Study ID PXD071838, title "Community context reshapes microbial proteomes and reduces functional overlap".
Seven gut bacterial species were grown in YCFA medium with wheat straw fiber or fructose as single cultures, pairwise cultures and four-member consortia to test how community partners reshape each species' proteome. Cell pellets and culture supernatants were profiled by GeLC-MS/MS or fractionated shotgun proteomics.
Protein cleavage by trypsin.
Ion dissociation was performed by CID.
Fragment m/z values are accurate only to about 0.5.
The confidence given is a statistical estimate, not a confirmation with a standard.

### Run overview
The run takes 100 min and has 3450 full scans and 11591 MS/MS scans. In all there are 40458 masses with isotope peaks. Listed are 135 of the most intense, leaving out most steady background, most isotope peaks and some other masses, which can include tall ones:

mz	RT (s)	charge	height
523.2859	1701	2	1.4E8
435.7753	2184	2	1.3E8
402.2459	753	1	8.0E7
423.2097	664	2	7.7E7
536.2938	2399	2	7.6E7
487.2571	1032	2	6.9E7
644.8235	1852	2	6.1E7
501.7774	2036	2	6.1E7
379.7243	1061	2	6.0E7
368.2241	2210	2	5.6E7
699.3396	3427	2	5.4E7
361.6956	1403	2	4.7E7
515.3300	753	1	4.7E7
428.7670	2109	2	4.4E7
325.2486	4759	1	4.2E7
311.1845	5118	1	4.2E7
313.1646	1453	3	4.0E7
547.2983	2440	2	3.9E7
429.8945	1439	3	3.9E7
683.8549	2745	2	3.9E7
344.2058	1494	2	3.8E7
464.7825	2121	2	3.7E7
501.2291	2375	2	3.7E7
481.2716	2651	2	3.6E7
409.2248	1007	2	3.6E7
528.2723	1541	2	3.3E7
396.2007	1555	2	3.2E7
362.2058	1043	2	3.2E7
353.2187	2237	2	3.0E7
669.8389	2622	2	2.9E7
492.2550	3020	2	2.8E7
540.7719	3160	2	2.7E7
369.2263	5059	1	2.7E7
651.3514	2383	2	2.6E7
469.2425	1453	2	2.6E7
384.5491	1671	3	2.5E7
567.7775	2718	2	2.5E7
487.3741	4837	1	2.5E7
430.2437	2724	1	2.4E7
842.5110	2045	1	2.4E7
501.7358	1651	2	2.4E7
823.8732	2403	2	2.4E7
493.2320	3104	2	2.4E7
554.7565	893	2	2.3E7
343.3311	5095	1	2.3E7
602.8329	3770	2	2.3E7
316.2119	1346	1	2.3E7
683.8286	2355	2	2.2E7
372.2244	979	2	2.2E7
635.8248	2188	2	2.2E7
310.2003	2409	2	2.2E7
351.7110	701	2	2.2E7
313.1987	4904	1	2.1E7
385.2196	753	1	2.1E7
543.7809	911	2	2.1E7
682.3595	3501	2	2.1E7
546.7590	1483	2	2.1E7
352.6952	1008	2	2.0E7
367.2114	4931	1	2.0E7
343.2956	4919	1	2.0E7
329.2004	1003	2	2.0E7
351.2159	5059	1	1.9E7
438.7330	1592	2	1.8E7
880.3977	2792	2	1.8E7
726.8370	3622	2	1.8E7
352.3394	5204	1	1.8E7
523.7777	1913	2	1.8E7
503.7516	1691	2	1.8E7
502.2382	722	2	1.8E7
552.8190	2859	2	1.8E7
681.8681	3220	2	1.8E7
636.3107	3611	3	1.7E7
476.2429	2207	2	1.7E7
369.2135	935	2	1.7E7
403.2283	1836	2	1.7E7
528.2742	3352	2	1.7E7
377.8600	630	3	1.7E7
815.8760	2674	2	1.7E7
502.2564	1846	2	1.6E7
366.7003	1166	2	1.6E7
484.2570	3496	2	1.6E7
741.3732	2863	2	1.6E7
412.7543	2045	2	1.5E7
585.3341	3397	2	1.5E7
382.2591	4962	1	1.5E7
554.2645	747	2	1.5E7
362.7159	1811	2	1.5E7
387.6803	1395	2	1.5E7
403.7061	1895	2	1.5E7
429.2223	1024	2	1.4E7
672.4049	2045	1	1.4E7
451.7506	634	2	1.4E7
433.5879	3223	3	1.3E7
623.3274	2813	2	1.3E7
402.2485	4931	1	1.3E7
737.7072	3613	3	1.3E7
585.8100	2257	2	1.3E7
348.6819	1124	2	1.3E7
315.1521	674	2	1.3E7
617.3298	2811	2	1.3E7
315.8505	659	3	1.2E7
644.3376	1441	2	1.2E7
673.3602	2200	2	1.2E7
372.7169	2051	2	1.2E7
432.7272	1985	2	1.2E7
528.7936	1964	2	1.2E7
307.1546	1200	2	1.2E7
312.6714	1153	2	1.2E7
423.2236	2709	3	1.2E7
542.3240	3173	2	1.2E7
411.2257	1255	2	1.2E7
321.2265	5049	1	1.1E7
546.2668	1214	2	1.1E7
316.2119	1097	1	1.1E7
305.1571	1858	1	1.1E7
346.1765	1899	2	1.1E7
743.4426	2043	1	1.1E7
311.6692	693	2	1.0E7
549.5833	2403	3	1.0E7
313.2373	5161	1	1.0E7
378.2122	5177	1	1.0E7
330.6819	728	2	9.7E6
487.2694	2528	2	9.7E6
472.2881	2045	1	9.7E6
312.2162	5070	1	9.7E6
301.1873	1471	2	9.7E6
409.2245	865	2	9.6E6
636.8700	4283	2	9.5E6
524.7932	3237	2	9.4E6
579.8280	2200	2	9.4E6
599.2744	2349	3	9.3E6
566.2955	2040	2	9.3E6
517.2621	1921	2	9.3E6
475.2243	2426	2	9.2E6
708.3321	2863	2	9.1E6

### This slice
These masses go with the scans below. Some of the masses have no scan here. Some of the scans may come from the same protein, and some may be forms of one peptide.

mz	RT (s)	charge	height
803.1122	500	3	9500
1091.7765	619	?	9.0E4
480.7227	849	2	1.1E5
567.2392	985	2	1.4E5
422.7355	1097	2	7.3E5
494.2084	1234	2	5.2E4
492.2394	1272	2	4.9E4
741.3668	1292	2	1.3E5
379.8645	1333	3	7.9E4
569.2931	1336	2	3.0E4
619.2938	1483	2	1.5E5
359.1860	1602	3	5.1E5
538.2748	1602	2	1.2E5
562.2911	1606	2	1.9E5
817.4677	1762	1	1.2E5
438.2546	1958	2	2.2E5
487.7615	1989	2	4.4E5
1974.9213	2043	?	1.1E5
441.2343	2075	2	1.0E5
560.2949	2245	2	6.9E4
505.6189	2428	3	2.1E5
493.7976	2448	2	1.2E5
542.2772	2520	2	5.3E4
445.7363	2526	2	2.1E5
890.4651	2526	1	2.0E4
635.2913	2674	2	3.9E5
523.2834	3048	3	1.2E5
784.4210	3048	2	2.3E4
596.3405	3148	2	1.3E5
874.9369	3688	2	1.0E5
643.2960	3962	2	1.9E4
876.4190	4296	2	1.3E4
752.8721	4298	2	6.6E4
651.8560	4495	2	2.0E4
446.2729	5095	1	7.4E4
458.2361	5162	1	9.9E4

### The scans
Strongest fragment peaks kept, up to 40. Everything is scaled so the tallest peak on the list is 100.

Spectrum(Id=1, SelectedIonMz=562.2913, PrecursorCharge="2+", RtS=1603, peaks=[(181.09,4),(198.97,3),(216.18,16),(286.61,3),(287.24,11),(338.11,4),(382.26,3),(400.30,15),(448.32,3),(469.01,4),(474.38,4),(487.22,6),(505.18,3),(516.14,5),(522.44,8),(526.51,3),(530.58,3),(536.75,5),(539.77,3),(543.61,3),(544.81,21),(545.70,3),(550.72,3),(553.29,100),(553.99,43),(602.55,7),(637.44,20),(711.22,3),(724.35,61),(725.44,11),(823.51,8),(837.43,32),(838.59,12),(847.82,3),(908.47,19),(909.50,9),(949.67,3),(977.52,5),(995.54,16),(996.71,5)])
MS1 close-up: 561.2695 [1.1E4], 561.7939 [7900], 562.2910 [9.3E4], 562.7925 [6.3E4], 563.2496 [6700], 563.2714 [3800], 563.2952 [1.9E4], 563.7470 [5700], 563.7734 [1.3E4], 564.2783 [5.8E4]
Candidates, best first:
  NTAISYNNVK	confident, 99%
Protein: Large ribosomal subunit assembly factor BipA (bipA, A0A1M6AWE5, Butyrivibrio fibrisolvens)
What each peak is: 474.38 y4; 637.44 y5; 724.35 y6; 837.43 y7; 908.47 y8; 216.18 b2; 287.24 b3; 400.30 b4; 487.22 b5; 977.52 b9; 198.97 b2-17; 382.26 b4-18; 553.29 parent-18(2+); 725.44 y6 iso1; 838.59 y7 iso1; 909.50 y8 iso1

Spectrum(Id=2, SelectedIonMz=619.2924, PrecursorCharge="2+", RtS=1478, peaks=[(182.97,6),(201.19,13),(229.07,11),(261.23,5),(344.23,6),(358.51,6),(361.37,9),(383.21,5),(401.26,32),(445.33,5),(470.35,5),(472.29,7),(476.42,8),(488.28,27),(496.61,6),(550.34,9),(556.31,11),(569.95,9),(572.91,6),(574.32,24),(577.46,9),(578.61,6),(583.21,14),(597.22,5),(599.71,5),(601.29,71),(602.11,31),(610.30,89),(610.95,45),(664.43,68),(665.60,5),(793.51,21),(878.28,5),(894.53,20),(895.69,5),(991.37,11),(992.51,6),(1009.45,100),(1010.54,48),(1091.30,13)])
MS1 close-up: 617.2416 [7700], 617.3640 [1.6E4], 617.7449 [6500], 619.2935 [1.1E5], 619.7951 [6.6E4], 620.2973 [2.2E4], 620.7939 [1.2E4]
Candidates, best first:
  VEDTESTDTLK	confident, 99%
Protein: Large ribosomal subunit assembly factor BipA (bipA, A0A1M6AWE5, Butyrivibrio fibrisolvens)
What each peak is: 361.37 y3; 476.42 y4; 577.46 y5; 664.43 y6; 793.51 y7; 894.53 y8; 1009.45 y9; 569.95 y10(2+); 229.07 b2; 344.23 b3; 445.33 b4; 574.32 b5; 556.31 b5-18; 201.19 a2; 610.30 parent-18(2+); 665.60 y6 iso1; 895.69 y8 iso1; 1010.54 y9 iso1

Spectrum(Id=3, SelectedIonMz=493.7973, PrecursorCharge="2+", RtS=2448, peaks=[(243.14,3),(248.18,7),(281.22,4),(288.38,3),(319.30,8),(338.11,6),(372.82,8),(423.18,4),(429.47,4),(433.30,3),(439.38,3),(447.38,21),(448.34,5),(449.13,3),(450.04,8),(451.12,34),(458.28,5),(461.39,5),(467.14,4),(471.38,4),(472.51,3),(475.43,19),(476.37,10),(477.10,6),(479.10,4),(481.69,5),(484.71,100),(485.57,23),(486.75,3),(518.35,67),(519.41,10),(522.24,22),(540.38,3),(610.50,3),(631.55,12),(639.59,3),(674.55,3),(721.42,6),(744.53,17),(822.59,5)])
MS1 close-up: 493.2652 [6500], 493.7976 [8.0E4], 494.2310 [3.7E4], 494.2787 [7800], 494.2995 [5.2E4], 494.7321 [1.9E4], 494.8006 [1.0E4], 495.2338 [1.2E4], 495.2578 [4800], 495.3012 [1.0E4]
Candidates, best first:
  EILLAQATK	confident, 99%
Protein: Elongation factor Ts (tsf, A0A1M5YT49, Butyrivibrio fibrisolvens)
What each peak is: 248.18 y2; 319.30 y3; 447.38 y4; 518.35 y5; 631.55 y6; 744.53 y7; 372.82 y7(2+); 243.14 b2; 540.38 b5; 721.42 b7-18; 822.59 b8-18; 484.71 parent-18(2+); 448.34 y4 iso1; 519.41 y5 iso1

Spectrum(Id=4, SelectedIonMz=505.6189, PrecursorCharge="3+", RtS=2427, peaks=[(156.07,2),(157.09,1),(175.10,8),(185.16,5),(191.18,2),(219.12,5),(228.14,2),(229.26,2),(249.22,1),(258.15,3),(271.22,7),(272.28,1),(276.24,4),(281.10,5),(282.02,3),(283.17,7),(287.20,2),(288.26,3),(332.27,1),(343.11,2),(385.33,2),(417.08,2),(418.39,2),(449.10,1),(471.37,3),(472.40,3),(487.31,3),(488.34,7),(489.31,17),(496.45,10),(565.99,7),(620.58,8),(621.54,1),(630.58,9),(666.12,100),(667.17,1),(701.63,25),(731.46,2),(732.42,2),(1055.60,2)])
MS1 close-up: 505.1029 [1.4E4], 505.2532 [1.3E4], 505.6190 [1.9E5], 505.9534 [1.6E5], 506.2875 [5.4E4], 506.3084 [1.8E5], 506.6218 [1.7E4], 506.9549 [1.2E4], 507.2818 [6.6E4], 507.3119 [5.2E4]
Candidates, best first:
  IAAEGLTAVAVKDEK	probable, 90%
Protein: Elongation factor Ts (tsf, A0A1M5YT49, Butyrivibrio fibrisolvens)
What each peak is: 276.24 y2; 565.99 y11(2+); 630.58 y12(2+); 666.12 y13(2+); 701.63 y14(2+); 185.16 b2; 385.33 b4; 620.58 b13(2+); 258.15 y2-18; 1055.60 y10-18

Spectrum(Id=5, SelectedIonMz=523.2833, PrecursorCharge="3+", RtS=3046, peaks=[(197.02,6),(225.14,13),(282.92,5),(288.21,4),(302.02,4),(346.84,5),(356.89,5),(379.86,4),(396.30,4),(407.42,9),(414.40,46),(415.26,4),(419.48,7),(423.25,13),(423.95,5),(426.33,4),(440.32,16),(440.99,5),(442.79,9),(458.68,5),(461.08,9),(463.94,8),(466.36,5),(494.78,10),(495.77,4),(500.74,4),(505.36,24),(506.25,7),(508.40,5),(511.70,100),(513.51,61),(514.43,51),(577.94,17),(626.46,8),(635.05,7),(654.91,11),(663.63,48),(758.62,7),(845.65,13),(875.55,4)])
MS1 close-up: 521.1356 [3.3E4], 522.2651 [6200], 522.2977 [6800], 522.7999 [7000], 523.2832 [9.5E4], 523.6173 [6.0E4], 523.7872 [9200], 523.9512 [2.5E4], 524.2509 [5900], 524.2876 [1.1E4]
Candidates, best first:
  EIGNEVLTVEHLSK	confident, 99%
Protein: ATPase components of ABC transporters with duplicated ATPase domains (SAMN02745229_00952, A0A1M5W8L7, Butyrivibrio fibrisolvens)
What each peak is: 356.89 y6(2+); 407.42 y7(2+); 463.94 y8(2+); 513.51 y9(2+); 577.94 y10(2+); 635.05 y11(2+); 663.63 y12(2+); 442.79 y12(3+); 414.40 b4; 466.36 y4-18; 225.14 b2-18; 396.30 b4-18; 415.26 b4 iso1

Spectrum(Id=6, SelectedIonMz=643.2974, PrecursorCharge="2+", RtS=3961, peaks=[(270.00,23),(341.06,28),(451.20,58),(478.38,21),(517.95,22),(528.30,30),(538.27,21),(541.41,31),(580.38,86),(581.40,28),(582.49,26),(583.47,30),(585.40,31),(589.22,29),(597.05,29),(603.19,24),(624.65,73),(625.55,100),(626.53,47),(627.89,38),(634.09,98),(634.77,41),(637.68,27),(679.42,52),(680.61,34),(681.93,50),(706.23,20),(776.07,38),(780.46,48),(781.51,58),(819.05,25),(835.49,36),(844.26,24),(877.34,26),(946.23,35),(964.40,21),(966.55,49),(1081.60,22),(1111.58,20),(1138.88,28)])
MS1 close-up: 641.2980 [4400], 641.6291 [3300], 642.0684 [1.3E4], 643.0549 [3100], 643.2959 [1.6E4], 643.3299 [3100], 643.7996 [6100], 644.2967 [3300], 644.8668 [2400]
Candidates, best first:
  FGDWTVEEFR	confident, 99%
Protein: Phosphoglucomutase (SAMN02745229_04039, A0A1M6G7G0, Butyrivibrio fibrisolvens)
What each peak is: 451.20 y3; 580.38 y4; 679.42 y5; 780.46 y6; 966.55 y7; 1081.60 y8; 541.41 y8(2+); 835.49 b7; 964.40 b8; 1111.58 b9; 589.22 b5-18; 478.38 a4; 634.09 parent-18(2+); 581.40 y4 iso1

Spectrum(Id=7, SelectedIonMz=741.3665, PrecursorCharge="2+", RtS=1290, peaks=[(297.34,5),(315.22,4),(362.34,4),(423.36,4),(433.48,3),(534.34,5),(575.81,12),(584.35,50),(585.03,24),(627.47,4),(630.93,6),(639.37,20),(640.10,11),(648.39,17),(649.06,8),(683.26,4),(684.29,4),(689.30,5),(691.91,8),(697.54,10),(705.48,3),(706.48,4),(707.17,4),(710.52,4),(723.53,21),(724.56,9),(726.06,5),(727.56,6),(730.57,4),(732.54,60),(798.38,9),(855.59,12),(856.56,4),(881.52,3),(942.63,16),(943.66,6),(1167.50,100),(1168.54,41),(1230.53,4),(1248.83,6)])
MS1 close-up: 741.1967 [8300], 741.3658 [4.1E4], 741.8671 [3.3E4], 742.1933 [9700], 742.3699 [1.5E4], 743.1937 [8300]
Candidates, best first:
  VSQPQSGTYTAGASK	confident, 99%
Protein: DUF4342 domain-containing protein (SAMN02745229_00656, A0A1M5TXR4, Butyrivibrio fibrisolvens)
What each peak is: 362.34 y4; 433.48 y5; 534.34 y6; 697.54 y7; 798.38 y8; 855.59 y9; 942.63 y10; 1167.50 y12; 584.35 y12(2+); 648.39 y13(2+); 691.91 y14(2+); 315.22 b3; 627.47 b6; 1248.83 b13; 639.37 y13-18(2+); 297.34 b3-18; 732.54 parent-18(2+); 856.56 y9 iso1; 943.66 y10 iso1; 1168.54 y12 iso1

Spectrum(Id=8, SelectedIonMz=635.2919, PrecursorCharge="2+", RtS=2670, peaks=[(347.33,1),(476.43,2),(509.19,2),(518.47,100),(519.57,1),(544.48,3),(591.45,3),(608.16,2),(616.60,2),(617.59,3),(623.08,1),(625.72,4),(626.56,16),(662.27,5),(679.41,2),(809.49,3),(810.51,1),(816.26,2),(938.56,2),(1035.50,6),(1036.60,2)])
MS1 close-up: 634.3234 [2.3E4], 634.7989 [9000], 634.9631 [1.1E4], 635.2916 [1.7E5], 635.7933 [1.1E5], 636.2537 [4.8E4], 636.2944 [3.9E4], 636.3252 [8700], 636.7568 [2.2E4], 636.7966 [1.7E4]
Candidates, best first:
  FSPEFADETAR	confident, 99%
Protein: Phosphoglucomutase (SAMN02745229_04039, A0A1M6G7G0, Butyrivibrio fibrisolvens)
What each peak is: 347.33 y3; 476.43 y4; 591.45 y5; 662.27 y6; 809.49 y7; 1035.50 y9; 518.47 y9(2+); 679.41 b6; 626.56 parent-18(2+); 810.51 y7 iso1; 1036.60 y9 iso1

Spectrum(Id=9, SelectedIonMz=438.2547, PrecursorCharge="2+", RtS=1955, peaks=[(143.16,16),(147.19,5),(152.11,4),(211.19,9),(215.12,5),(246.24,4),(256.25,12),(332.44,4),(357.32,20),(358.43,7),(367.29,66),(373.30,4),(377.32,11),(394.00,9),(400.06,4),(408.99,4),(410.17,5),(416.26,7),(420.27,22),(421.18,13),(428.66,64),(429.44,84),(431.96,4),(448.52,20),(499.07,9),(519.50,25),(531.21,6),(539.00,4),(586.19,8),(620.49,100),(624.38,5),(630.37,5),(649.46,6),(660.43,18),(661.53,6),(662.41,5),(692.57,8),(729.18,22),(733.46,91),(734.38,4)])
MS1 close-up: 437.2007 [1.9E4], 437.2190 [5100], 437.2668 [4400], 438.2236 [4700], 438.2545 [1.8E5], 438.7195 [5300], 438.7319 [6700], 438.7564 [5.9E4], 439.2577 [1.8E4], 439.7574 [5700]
Candidates, best first:
  AAITAAMVK	confident, 99%
Protein: Elongation factor Ts (tsf, A0A1M5YT49, Butyrivibrio fibrisolvens)
What each peak is: 147.19 y1; 246.24 y2; 377.32 y3; 448.52 y4; 519.50 y5; 620.49 y6; 733.46 y7; 367.29 y7(2+); 143.16 b2; 256.25 b3; 357.32 b4; 630.37 b7; 394.00 y8-18(2+); 429.44 parent-18(2+); 358.43 b4 iso1; 734.38 y7 iso1

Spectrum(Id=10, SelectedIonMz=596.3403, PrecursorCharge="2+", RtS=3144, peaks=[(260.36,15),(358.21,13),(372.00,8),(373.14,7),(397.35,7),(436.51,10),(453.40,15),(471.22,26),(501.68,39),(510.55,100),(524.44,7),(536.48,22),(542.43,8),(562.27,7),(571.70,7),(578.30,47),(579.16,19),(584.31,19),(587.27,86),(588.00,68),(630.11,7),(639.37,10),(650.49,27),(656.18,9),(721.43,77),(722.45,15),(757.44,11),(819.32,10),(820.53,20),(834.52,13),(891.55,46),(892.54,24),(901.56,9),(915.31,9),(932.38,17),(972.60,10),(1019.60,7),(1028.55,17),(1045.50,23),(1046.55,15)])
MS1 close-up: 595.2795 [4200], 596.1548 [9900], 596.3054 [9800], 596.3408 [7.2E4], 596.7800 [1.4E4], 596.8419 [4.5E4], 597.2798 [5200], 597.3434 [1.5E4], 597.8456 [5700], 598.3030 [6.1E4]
Candidates, best first:
  ATQGLANYILK	confident, 99%
Protein: Phosphoglucomutase (SAMN02745229_04039, A0A1M6G7G0, Butyrivibrio fibrisolvens)
What each peak is: 260.36 y2; 536.48 y4; 650.49 y5; 721.43 y6; 834.52 y7; 891.55 y8; 1019.60 y9; 510.55 y9(2+); 358.21 b4; 471.22 b5; 542.43 b6; 656.18 b7; 819.32 b8; 932.38 b9; 1045.50 b10; 453.40 b5-18; 524.44 b6-18; 639.37 b7-17; 1028.55 b10-17; 587.27 parent-18(2+); 722.45 y6 iso1; 892.54 y8 iso1; 1046.55 b10 iso1

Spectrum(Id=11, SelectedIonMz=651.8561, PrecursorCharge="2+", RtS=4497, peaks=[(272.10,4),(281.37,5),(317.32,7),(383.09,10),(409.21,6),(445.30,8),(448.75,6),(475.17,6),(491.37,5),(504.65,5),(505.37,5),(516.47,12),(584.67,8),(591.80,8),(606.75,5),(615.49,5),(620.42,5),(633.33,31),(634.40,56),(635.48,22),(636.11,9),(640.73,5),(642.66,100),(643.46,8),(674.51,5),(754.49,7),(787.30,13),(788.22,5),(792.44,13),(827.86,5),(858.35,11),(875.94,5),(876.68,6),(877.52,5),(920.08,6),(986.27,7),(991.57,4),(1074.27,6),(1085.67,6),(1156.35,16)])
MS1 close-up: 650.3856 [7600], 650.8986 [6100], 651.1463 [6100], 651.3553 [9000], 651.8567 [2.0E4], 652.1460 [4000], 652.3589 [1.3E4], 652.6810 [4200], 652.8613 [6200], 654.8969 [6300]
Candidates, best first:
  (pyro)-QTVAQYIAQVAK	confident, 99%
Protein: Elongation factor Ts (tsf, A0A1M5YT49, Butyrivibrio fibrisolvens)
What each peak is: 317.32 y3; 445.30 y4; 516.47 y5; 792.44 y7; 991.57 y9; 383.09 b4; 787.30 b7; 858.35 b8; 986.27 b9; 1085.67 b10; 1156.35 b11; 642.66 parent-18(2+); 788.22 b7 iso1

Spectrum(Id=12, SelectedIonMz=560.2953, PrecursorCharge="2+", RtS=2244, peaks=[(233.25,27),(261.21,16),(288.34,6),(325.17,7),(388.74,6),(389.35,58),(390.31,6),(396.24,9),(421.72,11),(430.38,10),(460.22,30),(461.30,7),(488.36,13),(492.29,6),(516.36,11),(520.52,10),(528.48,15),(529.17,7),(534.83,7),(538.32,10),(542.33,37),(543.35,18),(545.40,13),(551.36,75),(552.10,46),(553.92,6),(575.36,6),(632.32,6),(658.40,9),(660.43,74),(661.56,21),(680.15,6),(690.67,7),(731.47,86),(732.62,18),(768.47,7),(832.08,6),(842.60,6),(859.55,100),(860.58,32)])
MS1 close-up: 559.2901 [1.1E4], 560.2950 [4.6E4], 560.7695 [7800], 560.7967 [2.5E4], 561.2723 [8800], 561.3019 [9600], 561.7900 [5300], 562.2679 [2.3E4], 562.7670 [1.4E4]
Candidates, best first:
  M(ox)IQAN(deam)GVTLR	confident, 99%
Protein: ATPase components of ABC transporters with duplicated ATPase domains (SAMN02745229_00952, A0A1M5W8L7, Butyrivibrio fibrisolvens)
What each peak is: 288.34 y2; 389.35 y3; 488.36 y4; 545.40 y5; 660.43 y6; 731.47 y7; 859.55 y8; 430.38 y8(2+); 261.21 b2; 460.22 b4; 575.36 b5; 632.32 b6; 528.48 y5-17; 842.60 y8-17; 233.25 a2; 551.36 parent-18(2+); 390.31 y3 iso1; 461.30 b4 iso1; 661.56 y6 iso1; 732.62 y7 iso1; 860.58 y8 iso1

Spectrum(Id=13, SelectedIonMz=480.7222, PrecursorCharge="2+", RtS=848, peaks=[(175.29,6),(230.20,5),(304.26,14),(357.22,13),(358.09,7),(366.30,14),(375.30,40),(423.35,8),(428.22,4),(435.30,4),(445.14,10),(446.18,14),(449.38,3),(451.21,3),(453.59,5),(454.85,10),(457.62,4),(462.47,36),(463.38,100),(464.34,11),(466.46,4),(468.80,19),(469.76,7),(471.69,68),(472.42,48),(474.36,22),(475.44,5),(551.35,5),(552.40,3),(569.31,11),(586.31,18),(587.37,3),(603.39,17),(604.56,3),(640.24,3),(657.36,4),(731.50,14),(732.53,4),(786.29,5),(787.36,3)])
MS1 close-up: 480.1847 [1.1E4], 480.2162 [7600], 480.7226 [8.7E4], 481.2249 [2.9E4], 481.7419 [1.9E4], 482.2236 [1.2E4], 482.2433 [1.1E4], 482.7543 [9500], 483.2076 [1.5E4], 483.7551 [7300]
Candidates, best first:
  DNQEVAER	confident, 99%
Protein: Large ribosomal subunit assembly factor BipA (bipA, A0A1M6AWE5, Butyrivibrio fibrisolvens)
What each peak is: 175.29 y1; 304.26 y2; 375.30 y3; 474.36 y4; 603.39 y5; 731.50 y6; 366.30 y6(2+); 423.35 y7(2+); 230.20 b2; 586.31 b5; 657.36 b6; 786.29 b7; 569.31 b5-17; 357.22 y3-18 or y6-18(2+); 471.69 parent-18(2+); 475.44 y4 iso1; 587.37 b5 iso1; 604.56 y5 iso1; 732.53 y6 iso1; 787.36 b7 iso1

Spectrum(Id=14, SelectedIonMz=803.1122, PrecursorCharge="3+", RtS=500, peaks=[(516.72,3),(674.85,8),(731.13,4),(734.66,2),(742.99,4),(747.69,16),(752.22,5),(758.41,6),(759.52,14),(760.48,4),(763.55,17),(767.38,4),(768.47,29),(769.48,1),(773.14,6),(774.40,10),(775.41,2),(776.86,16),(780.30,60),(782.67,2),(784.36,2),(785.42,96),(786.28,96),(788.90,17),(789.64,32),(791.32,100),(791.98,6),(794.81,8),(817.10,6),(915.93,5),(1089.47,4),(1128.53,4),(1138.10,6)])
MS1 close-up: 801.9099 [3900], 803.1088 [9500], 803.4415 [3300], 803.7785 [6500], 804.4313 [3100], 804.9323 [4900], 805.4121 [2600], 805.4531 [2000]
Candidates, best first: no reliable match

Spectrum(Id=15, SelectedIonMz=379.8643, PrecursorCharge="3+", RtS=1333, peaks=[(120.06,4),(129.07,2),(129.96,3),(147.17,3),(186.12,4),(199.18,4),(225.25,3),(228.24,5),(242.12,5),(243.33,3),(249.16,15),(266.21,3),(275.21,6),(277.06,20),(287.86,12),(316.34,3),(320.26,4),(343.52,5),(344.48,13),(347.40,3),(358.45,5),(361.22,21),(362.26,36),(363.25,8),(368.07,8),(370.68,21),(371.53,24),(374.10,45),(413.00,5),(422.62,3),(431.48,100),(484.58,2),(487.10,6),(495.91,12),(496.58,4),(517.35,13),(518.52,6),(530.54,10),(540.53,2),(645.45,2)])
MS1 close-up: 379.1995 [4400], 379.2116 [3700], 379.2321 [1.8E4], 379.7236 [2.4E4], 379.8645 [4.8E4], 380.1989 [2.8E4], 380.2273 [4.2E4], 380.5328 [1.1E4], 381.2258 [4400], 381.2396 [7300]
Candidates, best first:
  FETGEGIEKK	probable, 95%
Protein: Elongation factor Ts (tsf, A0A1M5YT49, Butyrivibrio fibrisolvens)
What each peak is: 147.17 y1; 275.21 y2; 517.35 y4; 287.86 y5(2+); 431.48 y8(2+); 495.91 y9(2+); 277.06 b2; 249.16 a2; 374.10 parent-18(3+)

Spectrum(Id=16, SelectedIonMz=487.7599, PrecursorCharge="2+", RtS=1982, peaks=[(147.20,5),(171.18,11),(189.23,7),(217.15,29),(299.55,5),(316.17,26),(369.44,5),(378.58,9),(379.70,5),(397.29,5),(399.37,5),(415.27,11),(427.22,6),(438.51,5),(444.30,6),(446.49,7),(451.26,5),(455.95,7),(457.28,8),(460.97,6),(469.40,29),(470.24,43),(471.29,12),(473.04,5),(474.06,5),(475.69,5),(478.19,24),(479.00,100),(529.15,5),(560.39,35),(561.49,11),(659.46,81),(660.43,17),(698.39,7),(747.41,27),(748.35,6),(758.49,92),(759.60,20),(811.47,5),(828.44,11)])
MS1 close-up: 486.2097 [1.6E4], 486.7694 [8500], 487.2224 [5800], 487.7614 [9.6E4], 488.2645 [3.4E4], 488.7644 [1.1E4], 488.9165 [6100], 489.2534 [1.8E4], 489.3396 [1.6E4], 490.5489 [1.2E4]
Candidates, best first:
  TDVVNDAIK	likely, 80%
Protein: Elongation factor Ts (tsf, A0A1M5YT49, Butyrivibrio fibrisolvens), if the peptide is right
What each peak is: 147.20 y1; 560.39 y5; 659.46 y6; 758.49 y7; 217.15 b2; 316.17 b3; 415.27 b4; 828.44 b8; 397.29 b4-18; 698.39 b7-17; 811.47 b8-17; 189.23 a2; 479.00 parent-18(2+); 561.49 y5 iso1; 660.43 y6 iso1; 759.60 y7 iso1

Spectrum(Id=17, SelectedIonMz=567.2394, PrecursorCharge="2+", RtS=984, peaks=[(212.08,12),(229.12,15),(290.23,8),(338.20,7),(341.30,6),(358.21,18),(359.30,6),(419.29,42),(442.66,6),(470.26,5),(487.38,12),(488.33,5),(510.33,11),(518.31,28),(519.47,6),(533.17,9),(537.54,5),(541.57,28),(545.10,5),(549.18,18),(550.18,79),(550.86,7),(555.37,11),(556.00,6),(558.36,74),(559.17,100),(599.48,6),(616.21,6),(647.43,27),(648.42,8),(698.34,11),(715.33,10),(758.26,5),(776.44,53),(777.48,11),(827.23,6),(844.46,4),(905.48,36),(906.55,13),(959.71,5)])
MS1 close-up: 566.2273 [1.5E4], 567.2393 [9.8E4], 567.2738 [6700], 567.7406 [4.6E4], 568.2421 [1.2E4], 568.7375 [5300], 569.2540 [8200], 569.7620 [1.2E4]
Candidates, best first:
  NNEEEVEDR	confident, 99%
Protein: Phosphoglucomutase (SAMN02745229_04039, A0A1M6G7G0, Butyrivibrio fibrisolvens)
What each peak is: 290.23 y2; 419.29 y3; 518.31 y4; 647.43 y5; 776.44 y6; 905.48 y7; 510.33 y8(2+); 229.12 b2; 358.21 b3; 487.38 b4; 616.21 b5; 715.33 b6; 844.46 b7; 212.08 b2-17; 341.30 b3-17; 470.26 b4-17; 698.34 b6-17; 558.36 parent-18(2+); 559.17 parent-17(2+); 359.30 b3 iso1; 488.33 b4 iso1; 519.47 y4 iso1; 648.42 y5 iso1; 777.48 y6 iso1; 906.55 y7 iso1

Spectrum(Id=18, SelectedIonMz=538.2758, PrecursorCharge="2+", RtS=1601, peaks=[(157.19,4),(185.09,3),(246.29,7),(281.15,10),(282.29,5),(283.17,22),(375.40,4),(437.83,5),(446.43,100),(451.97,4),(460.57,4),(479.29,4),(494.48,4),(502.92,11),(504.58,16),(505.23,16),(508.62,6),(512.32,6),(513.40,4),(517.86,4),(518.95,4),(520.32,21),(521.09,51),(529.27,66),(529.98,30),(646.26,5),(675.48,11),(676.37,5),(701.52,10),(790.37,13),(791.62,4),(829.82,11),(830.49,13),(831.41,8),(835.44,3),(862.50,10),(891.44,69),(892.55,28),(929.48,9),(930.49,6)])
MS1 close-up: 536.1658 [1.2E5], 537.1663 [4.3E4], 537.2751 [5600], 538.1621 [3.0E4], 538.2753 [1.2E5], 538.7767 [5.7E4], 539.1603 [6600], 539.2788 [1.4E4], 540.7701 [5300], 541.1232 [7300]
Candidates, best first:
  AITDYHEVK	confident, 99%
Protein: Phosphoglucomutase (SAMN02745229_04039, A0A1M6G7G0, Butyrivibrio fibrisolvens)
What each peak is: 246.29 y2; 375.40 y3; 512.32 y4; 675.48 y5; 790.37 y6; 891.44 y7; 446.43 y7(2+); 502.92 y8(2+); 185.09 b2; 701.52 b6; 830.49 b7; 929.48 b8; 157.19 a2; 529.27 parent-18(2+); 676.37 y5 iso1; 831.41 b7 iso1; 892.55 y7 iso1; 930.49 b8 iso1

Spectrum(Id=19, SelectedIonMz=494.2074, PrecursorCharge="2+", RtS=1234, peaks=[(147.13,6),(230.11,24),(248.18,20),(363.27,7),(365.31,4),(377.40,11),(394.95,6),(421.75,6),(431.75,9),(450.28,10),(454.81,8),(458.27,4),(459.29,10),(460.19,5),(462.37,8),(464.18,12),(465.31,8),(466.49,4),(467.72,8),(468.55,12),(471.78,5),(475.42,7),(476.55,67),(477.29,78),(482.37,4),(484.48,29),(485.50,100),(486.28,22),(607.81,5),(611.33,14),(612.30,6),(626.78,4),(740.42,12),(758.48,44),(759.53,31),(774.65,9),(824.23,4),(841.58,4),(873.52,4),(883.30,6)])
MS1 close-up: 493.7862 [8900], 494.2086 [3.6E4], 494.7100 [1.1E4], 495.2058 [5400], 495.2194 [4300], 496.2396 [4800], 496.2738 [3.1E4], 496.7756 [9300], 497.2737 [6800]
Candidates, best first:
  NDFM(ox)TDTK	confident, 99%
Protein: Large ribosomal subunit assembly factor BipA (bipA, A0A1M6AWE5, Butyrivibrio fibrisolvens)
What each peak is: 147.13 y1; 248.18 y2; 363.27 y3; 464.18 y4; 611.33 y5; 758.48 y6; 873.52 y7; 230.11 b2; 377.40 b3; 740.42 b6; 841.58 b7; 824.23 b7-17; 485.50 parent-18(2+); 612.30 y5 iso1

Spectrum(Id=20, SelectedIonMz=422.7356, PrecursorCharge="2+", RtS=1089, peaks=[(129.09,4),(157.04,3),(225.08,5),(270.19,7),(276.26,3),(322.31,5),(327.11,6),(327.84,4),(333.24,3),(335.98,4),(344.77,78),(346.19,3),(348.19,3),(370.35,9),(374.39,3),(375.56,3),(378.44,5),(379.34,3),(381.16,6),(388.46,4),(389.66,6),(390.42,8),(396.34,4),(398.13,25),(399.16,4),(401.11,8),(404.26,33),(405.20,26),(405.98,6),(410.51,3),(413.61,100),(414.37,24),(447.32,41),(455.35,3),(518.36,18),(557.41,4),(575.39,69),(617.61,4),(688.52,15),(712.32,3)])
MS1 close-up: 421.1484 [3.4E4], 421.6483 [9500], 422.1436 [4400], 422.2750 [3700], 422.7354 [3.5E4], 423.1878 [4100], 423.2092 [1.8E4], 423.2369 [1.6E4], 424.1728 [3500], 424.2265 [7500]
Candidates, best first:
  GVIGAGTNR	confident, 99%
Protein: Phosphoglucomutase (SAMN02745229_04039, A0A1M6G7G0, Butyrivibrio fibrisolvens)
What each peak is: 390.42 y3; 447.32 y4; 518.36 y5; 575.39 y6; 688.52 y7; 344.77 y7(2+); 270.19 b3; 398.13 b5; 455.35 b6; 557.41 y6-18; 129.09 a2; 370.35 a5; 413.61 parent-18(2+); 399.16 b5 iso1

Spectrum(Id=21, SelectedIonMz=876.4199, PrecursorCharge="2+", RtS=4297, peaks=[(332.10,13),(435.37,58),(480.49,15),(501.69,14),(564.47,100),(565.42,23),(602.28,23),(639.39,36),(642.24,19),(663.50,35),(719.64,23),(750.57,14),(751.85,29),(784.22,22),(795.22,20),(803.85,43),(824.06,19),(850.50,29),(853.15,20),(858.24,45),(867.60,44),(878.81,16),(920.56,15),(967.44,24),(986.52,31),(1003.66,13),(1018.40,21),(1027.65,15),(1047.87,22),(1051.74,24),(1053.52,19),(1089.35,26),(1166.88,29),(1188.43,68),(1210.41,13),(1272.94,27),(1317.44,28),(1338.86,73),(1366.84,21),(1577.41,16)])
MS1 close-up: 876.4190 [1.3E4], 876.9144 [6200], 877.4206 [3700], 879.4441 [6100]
Candidates, best first:
  ALAASDGDMDAAVEFLR	confident, 99%
Protein: Elongation factor Ts (tsf, A0A1M5YT49, Butyrivibrio fibrisolvens)
What each peak is: 435.37 y3; 564.47 y4; 663.50 y5; 920.56 y8; 1051.74 y9; 1166.88 y10; 1338.86 y12; 1018.40 b11; 1089.35 b12; 1188.43 b13; 1317.44 b14; 867.60 parent-18(2+); 565.42 y4 iso1

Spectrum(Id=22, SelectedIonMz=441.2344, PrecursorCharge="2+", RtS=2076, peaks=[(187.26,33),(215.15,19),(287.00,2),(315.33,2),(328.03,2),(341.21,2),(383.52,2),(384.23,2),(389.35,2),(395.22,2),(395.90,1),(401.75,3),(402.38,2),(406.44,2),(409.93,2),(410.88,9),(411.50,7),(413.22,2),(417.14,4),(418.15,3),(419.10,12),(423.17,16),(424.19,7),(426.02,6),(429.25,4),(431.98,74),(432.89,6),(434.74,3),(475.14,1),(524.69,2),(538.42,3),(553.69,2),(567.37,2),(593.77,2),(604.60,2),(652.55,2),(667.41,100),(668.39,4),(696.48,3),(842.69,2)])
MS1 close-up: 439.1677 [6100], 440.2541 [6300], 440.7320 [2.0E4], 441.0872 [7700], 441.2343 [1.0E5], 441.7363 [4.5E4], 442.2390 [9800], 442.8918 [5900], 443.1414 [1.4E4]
Candidates, best first: unassigned

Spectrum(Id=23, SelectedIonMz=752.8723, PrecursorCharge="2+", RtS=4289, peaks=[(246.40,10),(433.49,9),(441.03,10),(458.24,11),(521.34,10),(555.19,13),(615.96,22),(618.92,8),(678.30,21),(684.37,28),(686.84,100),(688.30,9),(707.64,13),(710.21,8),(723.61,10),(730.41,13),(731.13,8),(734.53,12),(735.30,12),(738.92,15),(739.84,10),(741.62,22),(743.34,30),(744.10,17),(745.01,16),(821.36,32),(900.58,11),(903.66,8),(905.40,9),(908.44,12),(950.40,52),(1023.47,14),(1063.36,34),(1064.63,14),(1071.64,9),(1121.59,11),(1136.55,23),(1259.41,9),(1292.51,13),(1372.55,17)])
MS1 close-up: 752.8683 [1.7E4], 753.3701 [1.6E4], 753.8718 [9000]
Candidates, best first: unidentified

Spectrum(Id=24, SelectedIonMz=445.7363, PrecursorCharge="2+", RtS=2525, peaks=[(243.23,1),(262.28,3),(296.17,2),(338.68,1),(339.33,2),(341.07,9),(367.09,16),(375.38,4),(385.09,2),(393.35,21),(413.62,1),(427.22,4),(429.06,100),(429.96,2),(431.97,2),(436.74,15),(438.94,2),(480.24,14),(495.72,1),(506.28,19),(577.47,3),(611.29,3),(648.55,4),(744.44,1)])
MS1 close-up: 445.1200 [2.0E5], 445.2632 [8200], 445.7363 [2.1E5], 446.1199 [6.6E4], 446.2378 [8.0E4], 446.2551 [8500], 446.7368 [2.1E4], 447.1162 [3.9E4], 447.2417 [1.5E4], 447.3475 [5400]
Candidates, best first:
  EIAALMDK	confident, 98%
Protein: Phosphoglucomutase (SAMN02745229_04039, A0A1M6G7G0, Butyrivibrio fibrisolvens)
What each peak is: 262.28 y2; 393.35 y3; 506.28 y4; 577.47 y5; 648.55 y6; 375.38 y3-18; 480.24 b5-18; 611.29 b6-18; 436.74 parent-18(2+)

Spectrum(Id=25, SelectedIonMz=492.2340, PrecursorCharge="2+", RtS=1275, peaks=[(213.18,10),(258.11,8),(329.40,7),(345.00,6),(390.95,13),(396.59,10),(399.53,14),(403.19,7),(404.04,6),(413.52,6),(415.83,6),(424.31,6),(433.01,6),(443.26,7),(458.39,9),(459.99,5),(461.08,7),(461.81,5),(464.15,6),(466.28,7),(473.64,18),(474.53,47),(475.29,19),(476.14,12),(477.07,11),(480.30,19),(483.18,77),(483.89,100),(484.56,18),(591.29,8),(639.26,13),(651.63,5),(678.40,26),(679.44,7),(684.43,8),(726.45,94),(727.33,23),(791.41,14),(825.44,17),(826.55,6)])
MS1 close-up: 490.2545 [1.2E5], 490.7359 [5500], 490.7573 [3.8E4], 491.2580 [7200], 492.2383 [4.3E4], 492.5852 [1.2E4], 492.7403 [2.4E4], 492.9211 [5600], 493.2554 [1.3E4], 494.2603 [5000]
Candidates, best first:
  TGVSYEEAK	unlikely, 30%
Protein: DUF4342 domain-containing protein (SAMN02745229_00656, A0A1M5TXR4, Butyrivibrio fibrisolvens), if the peptide is right
What each peak is: 639.26 y5; 726.45 y6; 825.44 y7; 258.11 b3; 345.00 b4; 483.18 parent-18(2+); 727.33 y6 iso1; 826.55 y7 iso1

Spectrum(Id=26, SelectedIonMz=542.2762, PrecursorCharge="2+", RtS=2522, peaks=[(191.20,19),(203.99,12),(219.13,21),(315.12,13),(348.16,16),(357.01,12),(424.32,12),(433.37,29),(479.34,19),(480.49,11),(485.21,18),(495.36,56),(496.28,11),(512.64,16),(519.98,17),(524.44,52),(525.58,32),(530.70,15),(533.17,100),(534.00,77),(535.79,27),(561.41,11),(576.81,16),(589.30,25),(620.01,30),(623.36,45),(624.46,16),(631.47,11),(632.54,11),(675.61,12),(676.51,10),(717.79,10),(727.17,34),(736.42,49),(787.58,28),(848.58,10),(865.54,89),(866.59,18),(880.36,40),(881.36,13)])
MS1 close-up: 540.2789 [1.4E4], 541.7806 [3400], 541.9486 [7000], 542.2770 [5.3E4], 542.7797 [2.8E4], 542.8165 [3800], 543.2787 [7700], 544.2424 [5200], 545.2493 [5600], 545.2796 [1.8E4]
Candidates, best first:
  AFEIQYQGK	confident, 99%
Protein: Proline--tRNA ligase (proS, A0A1M5ZYE6, Butyrivibrio fibrisolvens)
What each peak is: 495.36 y4; 623.36 y5; 736.42 y6; 865.54 y7; 433.37 y7(2+); 219.13 b2; 348.16 b3; 589.30 b5; 880.36 b7; 191.20 a2; 533.17 parent-18(2+); 496.28 y4 iso1; 624.46 y5 iso1; 866.59 y7 iso1; 881.36 b7 iso1

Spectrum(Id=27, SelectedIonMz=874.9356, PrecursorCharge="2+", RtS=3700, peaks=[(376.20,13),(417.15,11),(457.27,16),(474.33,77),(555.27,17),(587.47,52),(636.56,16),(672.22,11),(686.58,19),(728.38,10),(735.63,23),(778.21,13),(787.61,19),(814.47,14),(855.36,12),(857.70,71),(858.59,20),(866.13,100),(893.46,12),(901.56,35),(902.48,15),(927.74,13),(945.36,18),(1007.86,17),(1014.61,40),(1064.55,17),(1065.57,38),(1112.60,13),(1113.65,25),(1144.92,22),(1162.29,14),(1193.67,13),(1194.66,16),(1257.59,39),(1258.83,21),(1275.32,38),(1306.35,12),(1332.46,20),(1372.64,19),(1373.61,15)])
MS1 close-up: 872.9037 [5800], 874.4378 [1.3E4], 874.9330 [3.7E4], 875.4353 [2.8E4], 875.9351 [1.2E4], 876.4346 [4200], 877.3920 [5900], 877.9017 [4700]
Candidates, best first:
  YDDNQVLNTVIGGNAR	confident, 99%
Protein: ATPase components of ABC transporters with duplicated ATPase domains (SAMN02745229_00952, A0A1M5W8L7, Butyrivibrio fibrisolvens)
What each peak is: 417.15 y4; 474.33 y5; 587.47 y6; 686.58 y7; 787.61 y8; 901.56 y9; 1014.61 y10; 1113.65 y11; 457.27 y5-17; 376.20 b3-18; 945.36 b8-17; 1257.59 b11-18; 1372.64 b13-17; 866.13 parent-18(2+); 902.48 y9 iso1; 1373.61 b13-17 iso1

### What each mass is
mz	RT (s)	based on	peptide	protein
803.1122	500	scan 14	unknown	-
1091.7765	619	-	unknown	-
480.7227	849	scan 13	DNQEVAER	bipA
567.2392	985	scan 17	NNEEEVEDR	Phosphoglucomutase (A0A1M6G7G0)
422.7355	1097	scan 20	GVIGAGTNR	Phosphoglucomutase (A0A1M6G7G0)
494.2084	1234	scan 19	NDFM(ox)TDTK	bipA
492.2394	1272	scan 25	TGVSYEEAK (only a guess)	DUF4342 domain-containing protein (A0A1M5TXR4), if the peptide is right
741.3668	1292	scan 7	VSQPQSGTYTAGASK	DUF4342 domain-containing protein (A0A1M5TXR4)
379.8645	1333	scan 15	FETGEGIEKK	tsf
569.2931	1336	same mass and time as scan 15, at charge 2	FETGEGIEKK	tsf
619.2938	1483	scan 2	VEDTESTDTLK	bipA
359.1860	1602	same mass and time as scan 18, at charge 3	AITDYHEVK	Phosphoglucomutase (A0A1M6G7G0)
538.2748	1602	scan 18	AITDYHEVK	Phosphoglucomutase (A0A1M6G7G0)
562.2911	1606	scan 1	NTAISYNNVK	bipA
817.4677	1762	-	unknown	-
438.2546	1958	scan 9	AAITAAMVK	tsf
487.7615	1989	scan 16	TDVVNDAIK (uncertain)	tsf, if the peptide is right
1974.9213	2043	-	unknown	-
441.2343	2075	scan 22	unknown	-
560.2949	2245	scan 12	M(ox)IQAN(deam)GVTLR	ATPase components of ABC transporters with duplicated ATPase domains (A0A1M5W8L7)
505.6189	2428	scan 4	IAAEGLTAVAVKDEK	tsf
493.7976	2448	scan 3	EILLAQATK	tsf
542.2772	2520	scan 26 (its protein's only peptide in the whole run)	AFEIQYQGK	proS (rests on one peptide)
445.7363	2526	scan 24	EIAALMDK	Phosphoglucomutase (A0A1M6G7G0)
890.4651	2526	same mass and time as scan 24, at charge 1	EIAALMDK	Phosphoglucomutase (A0A1M6G7G0)
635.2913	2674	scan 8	FSPEFADETAR	Phosphoglucomutase (A0A1M6G7G0)
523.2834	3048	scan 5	EIGNEVLTVEHLSK	ATPase components of ABC transporters with duplicated ATPase domains (A0A1M5W8L7)
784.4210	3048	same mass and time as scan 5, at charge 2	EIGNEVLTVEHLSK	ATPase components of ABC transporters with duplicated ATPase domains (A0A1M5W8L7)
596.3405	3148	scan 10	ATQGLANYILK	Phosphoglucomutase (A0A1M6G7G0)
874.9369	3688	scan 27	YDDNQVLNTVIGGNAR	ATPase components of ABC transporters with duplicated ATPase domains (A0A1M5W8L7)
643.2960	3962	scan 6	FGDWTVEEFR	Phosphoglucomutase (A0A1M6G7G0)
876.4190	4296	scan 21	ALAASDGDMDAAVEFLR	tsf
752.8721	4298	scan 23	unknown	-
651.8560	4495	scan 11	(pyro)-QTVAQYIAQVAK	tsf
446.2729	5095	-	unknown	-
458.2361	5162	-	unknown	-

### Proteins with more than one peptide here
- Scans 1, 2, 13 and 19: 4 peptides of Large ribosomal subunit assembly factor BipA (bipA, A0A1M6AWE5, Butyrivibrio fibrisolvens). These scans cover residues 37-44, 63-72, 352-362 and 459-466 of its 611 residues.
- Scans 3, 4, 9, 11, 15 and 21: 6 peptides of Elongation factor Ts (tsf, A0A1M5YT49, Butyrivibrio fibrisolvens). These scans cover residues 2-10, 26-42, 56-70, 214-222, 268-279 and 293-302 of its 317 residues. Scan 16 may belong here too.
- Scans 5, 12 and 27: 3 peptides of ATPase components of ABC transporters with duplicated ATPase domains (SAMN02745229_00952, A0A1M5W8L7, Butyrivibrio fibrisolvens). These scans cover residues 1-10, 76-91 and 314-327 of its 546 residues.
- Scans 6, 8, 10, 17, 18, 20 and 24: 7 peptides of Phosphoglucomutase (SAMN02745229_04039, A0A1M6G7G0, Butyrivibrio fibrisolvens). These scans cover residues 30-38, 52-60, 69-79, 99-109, 181-189, 477-484 and 493-502 of its 580 residues.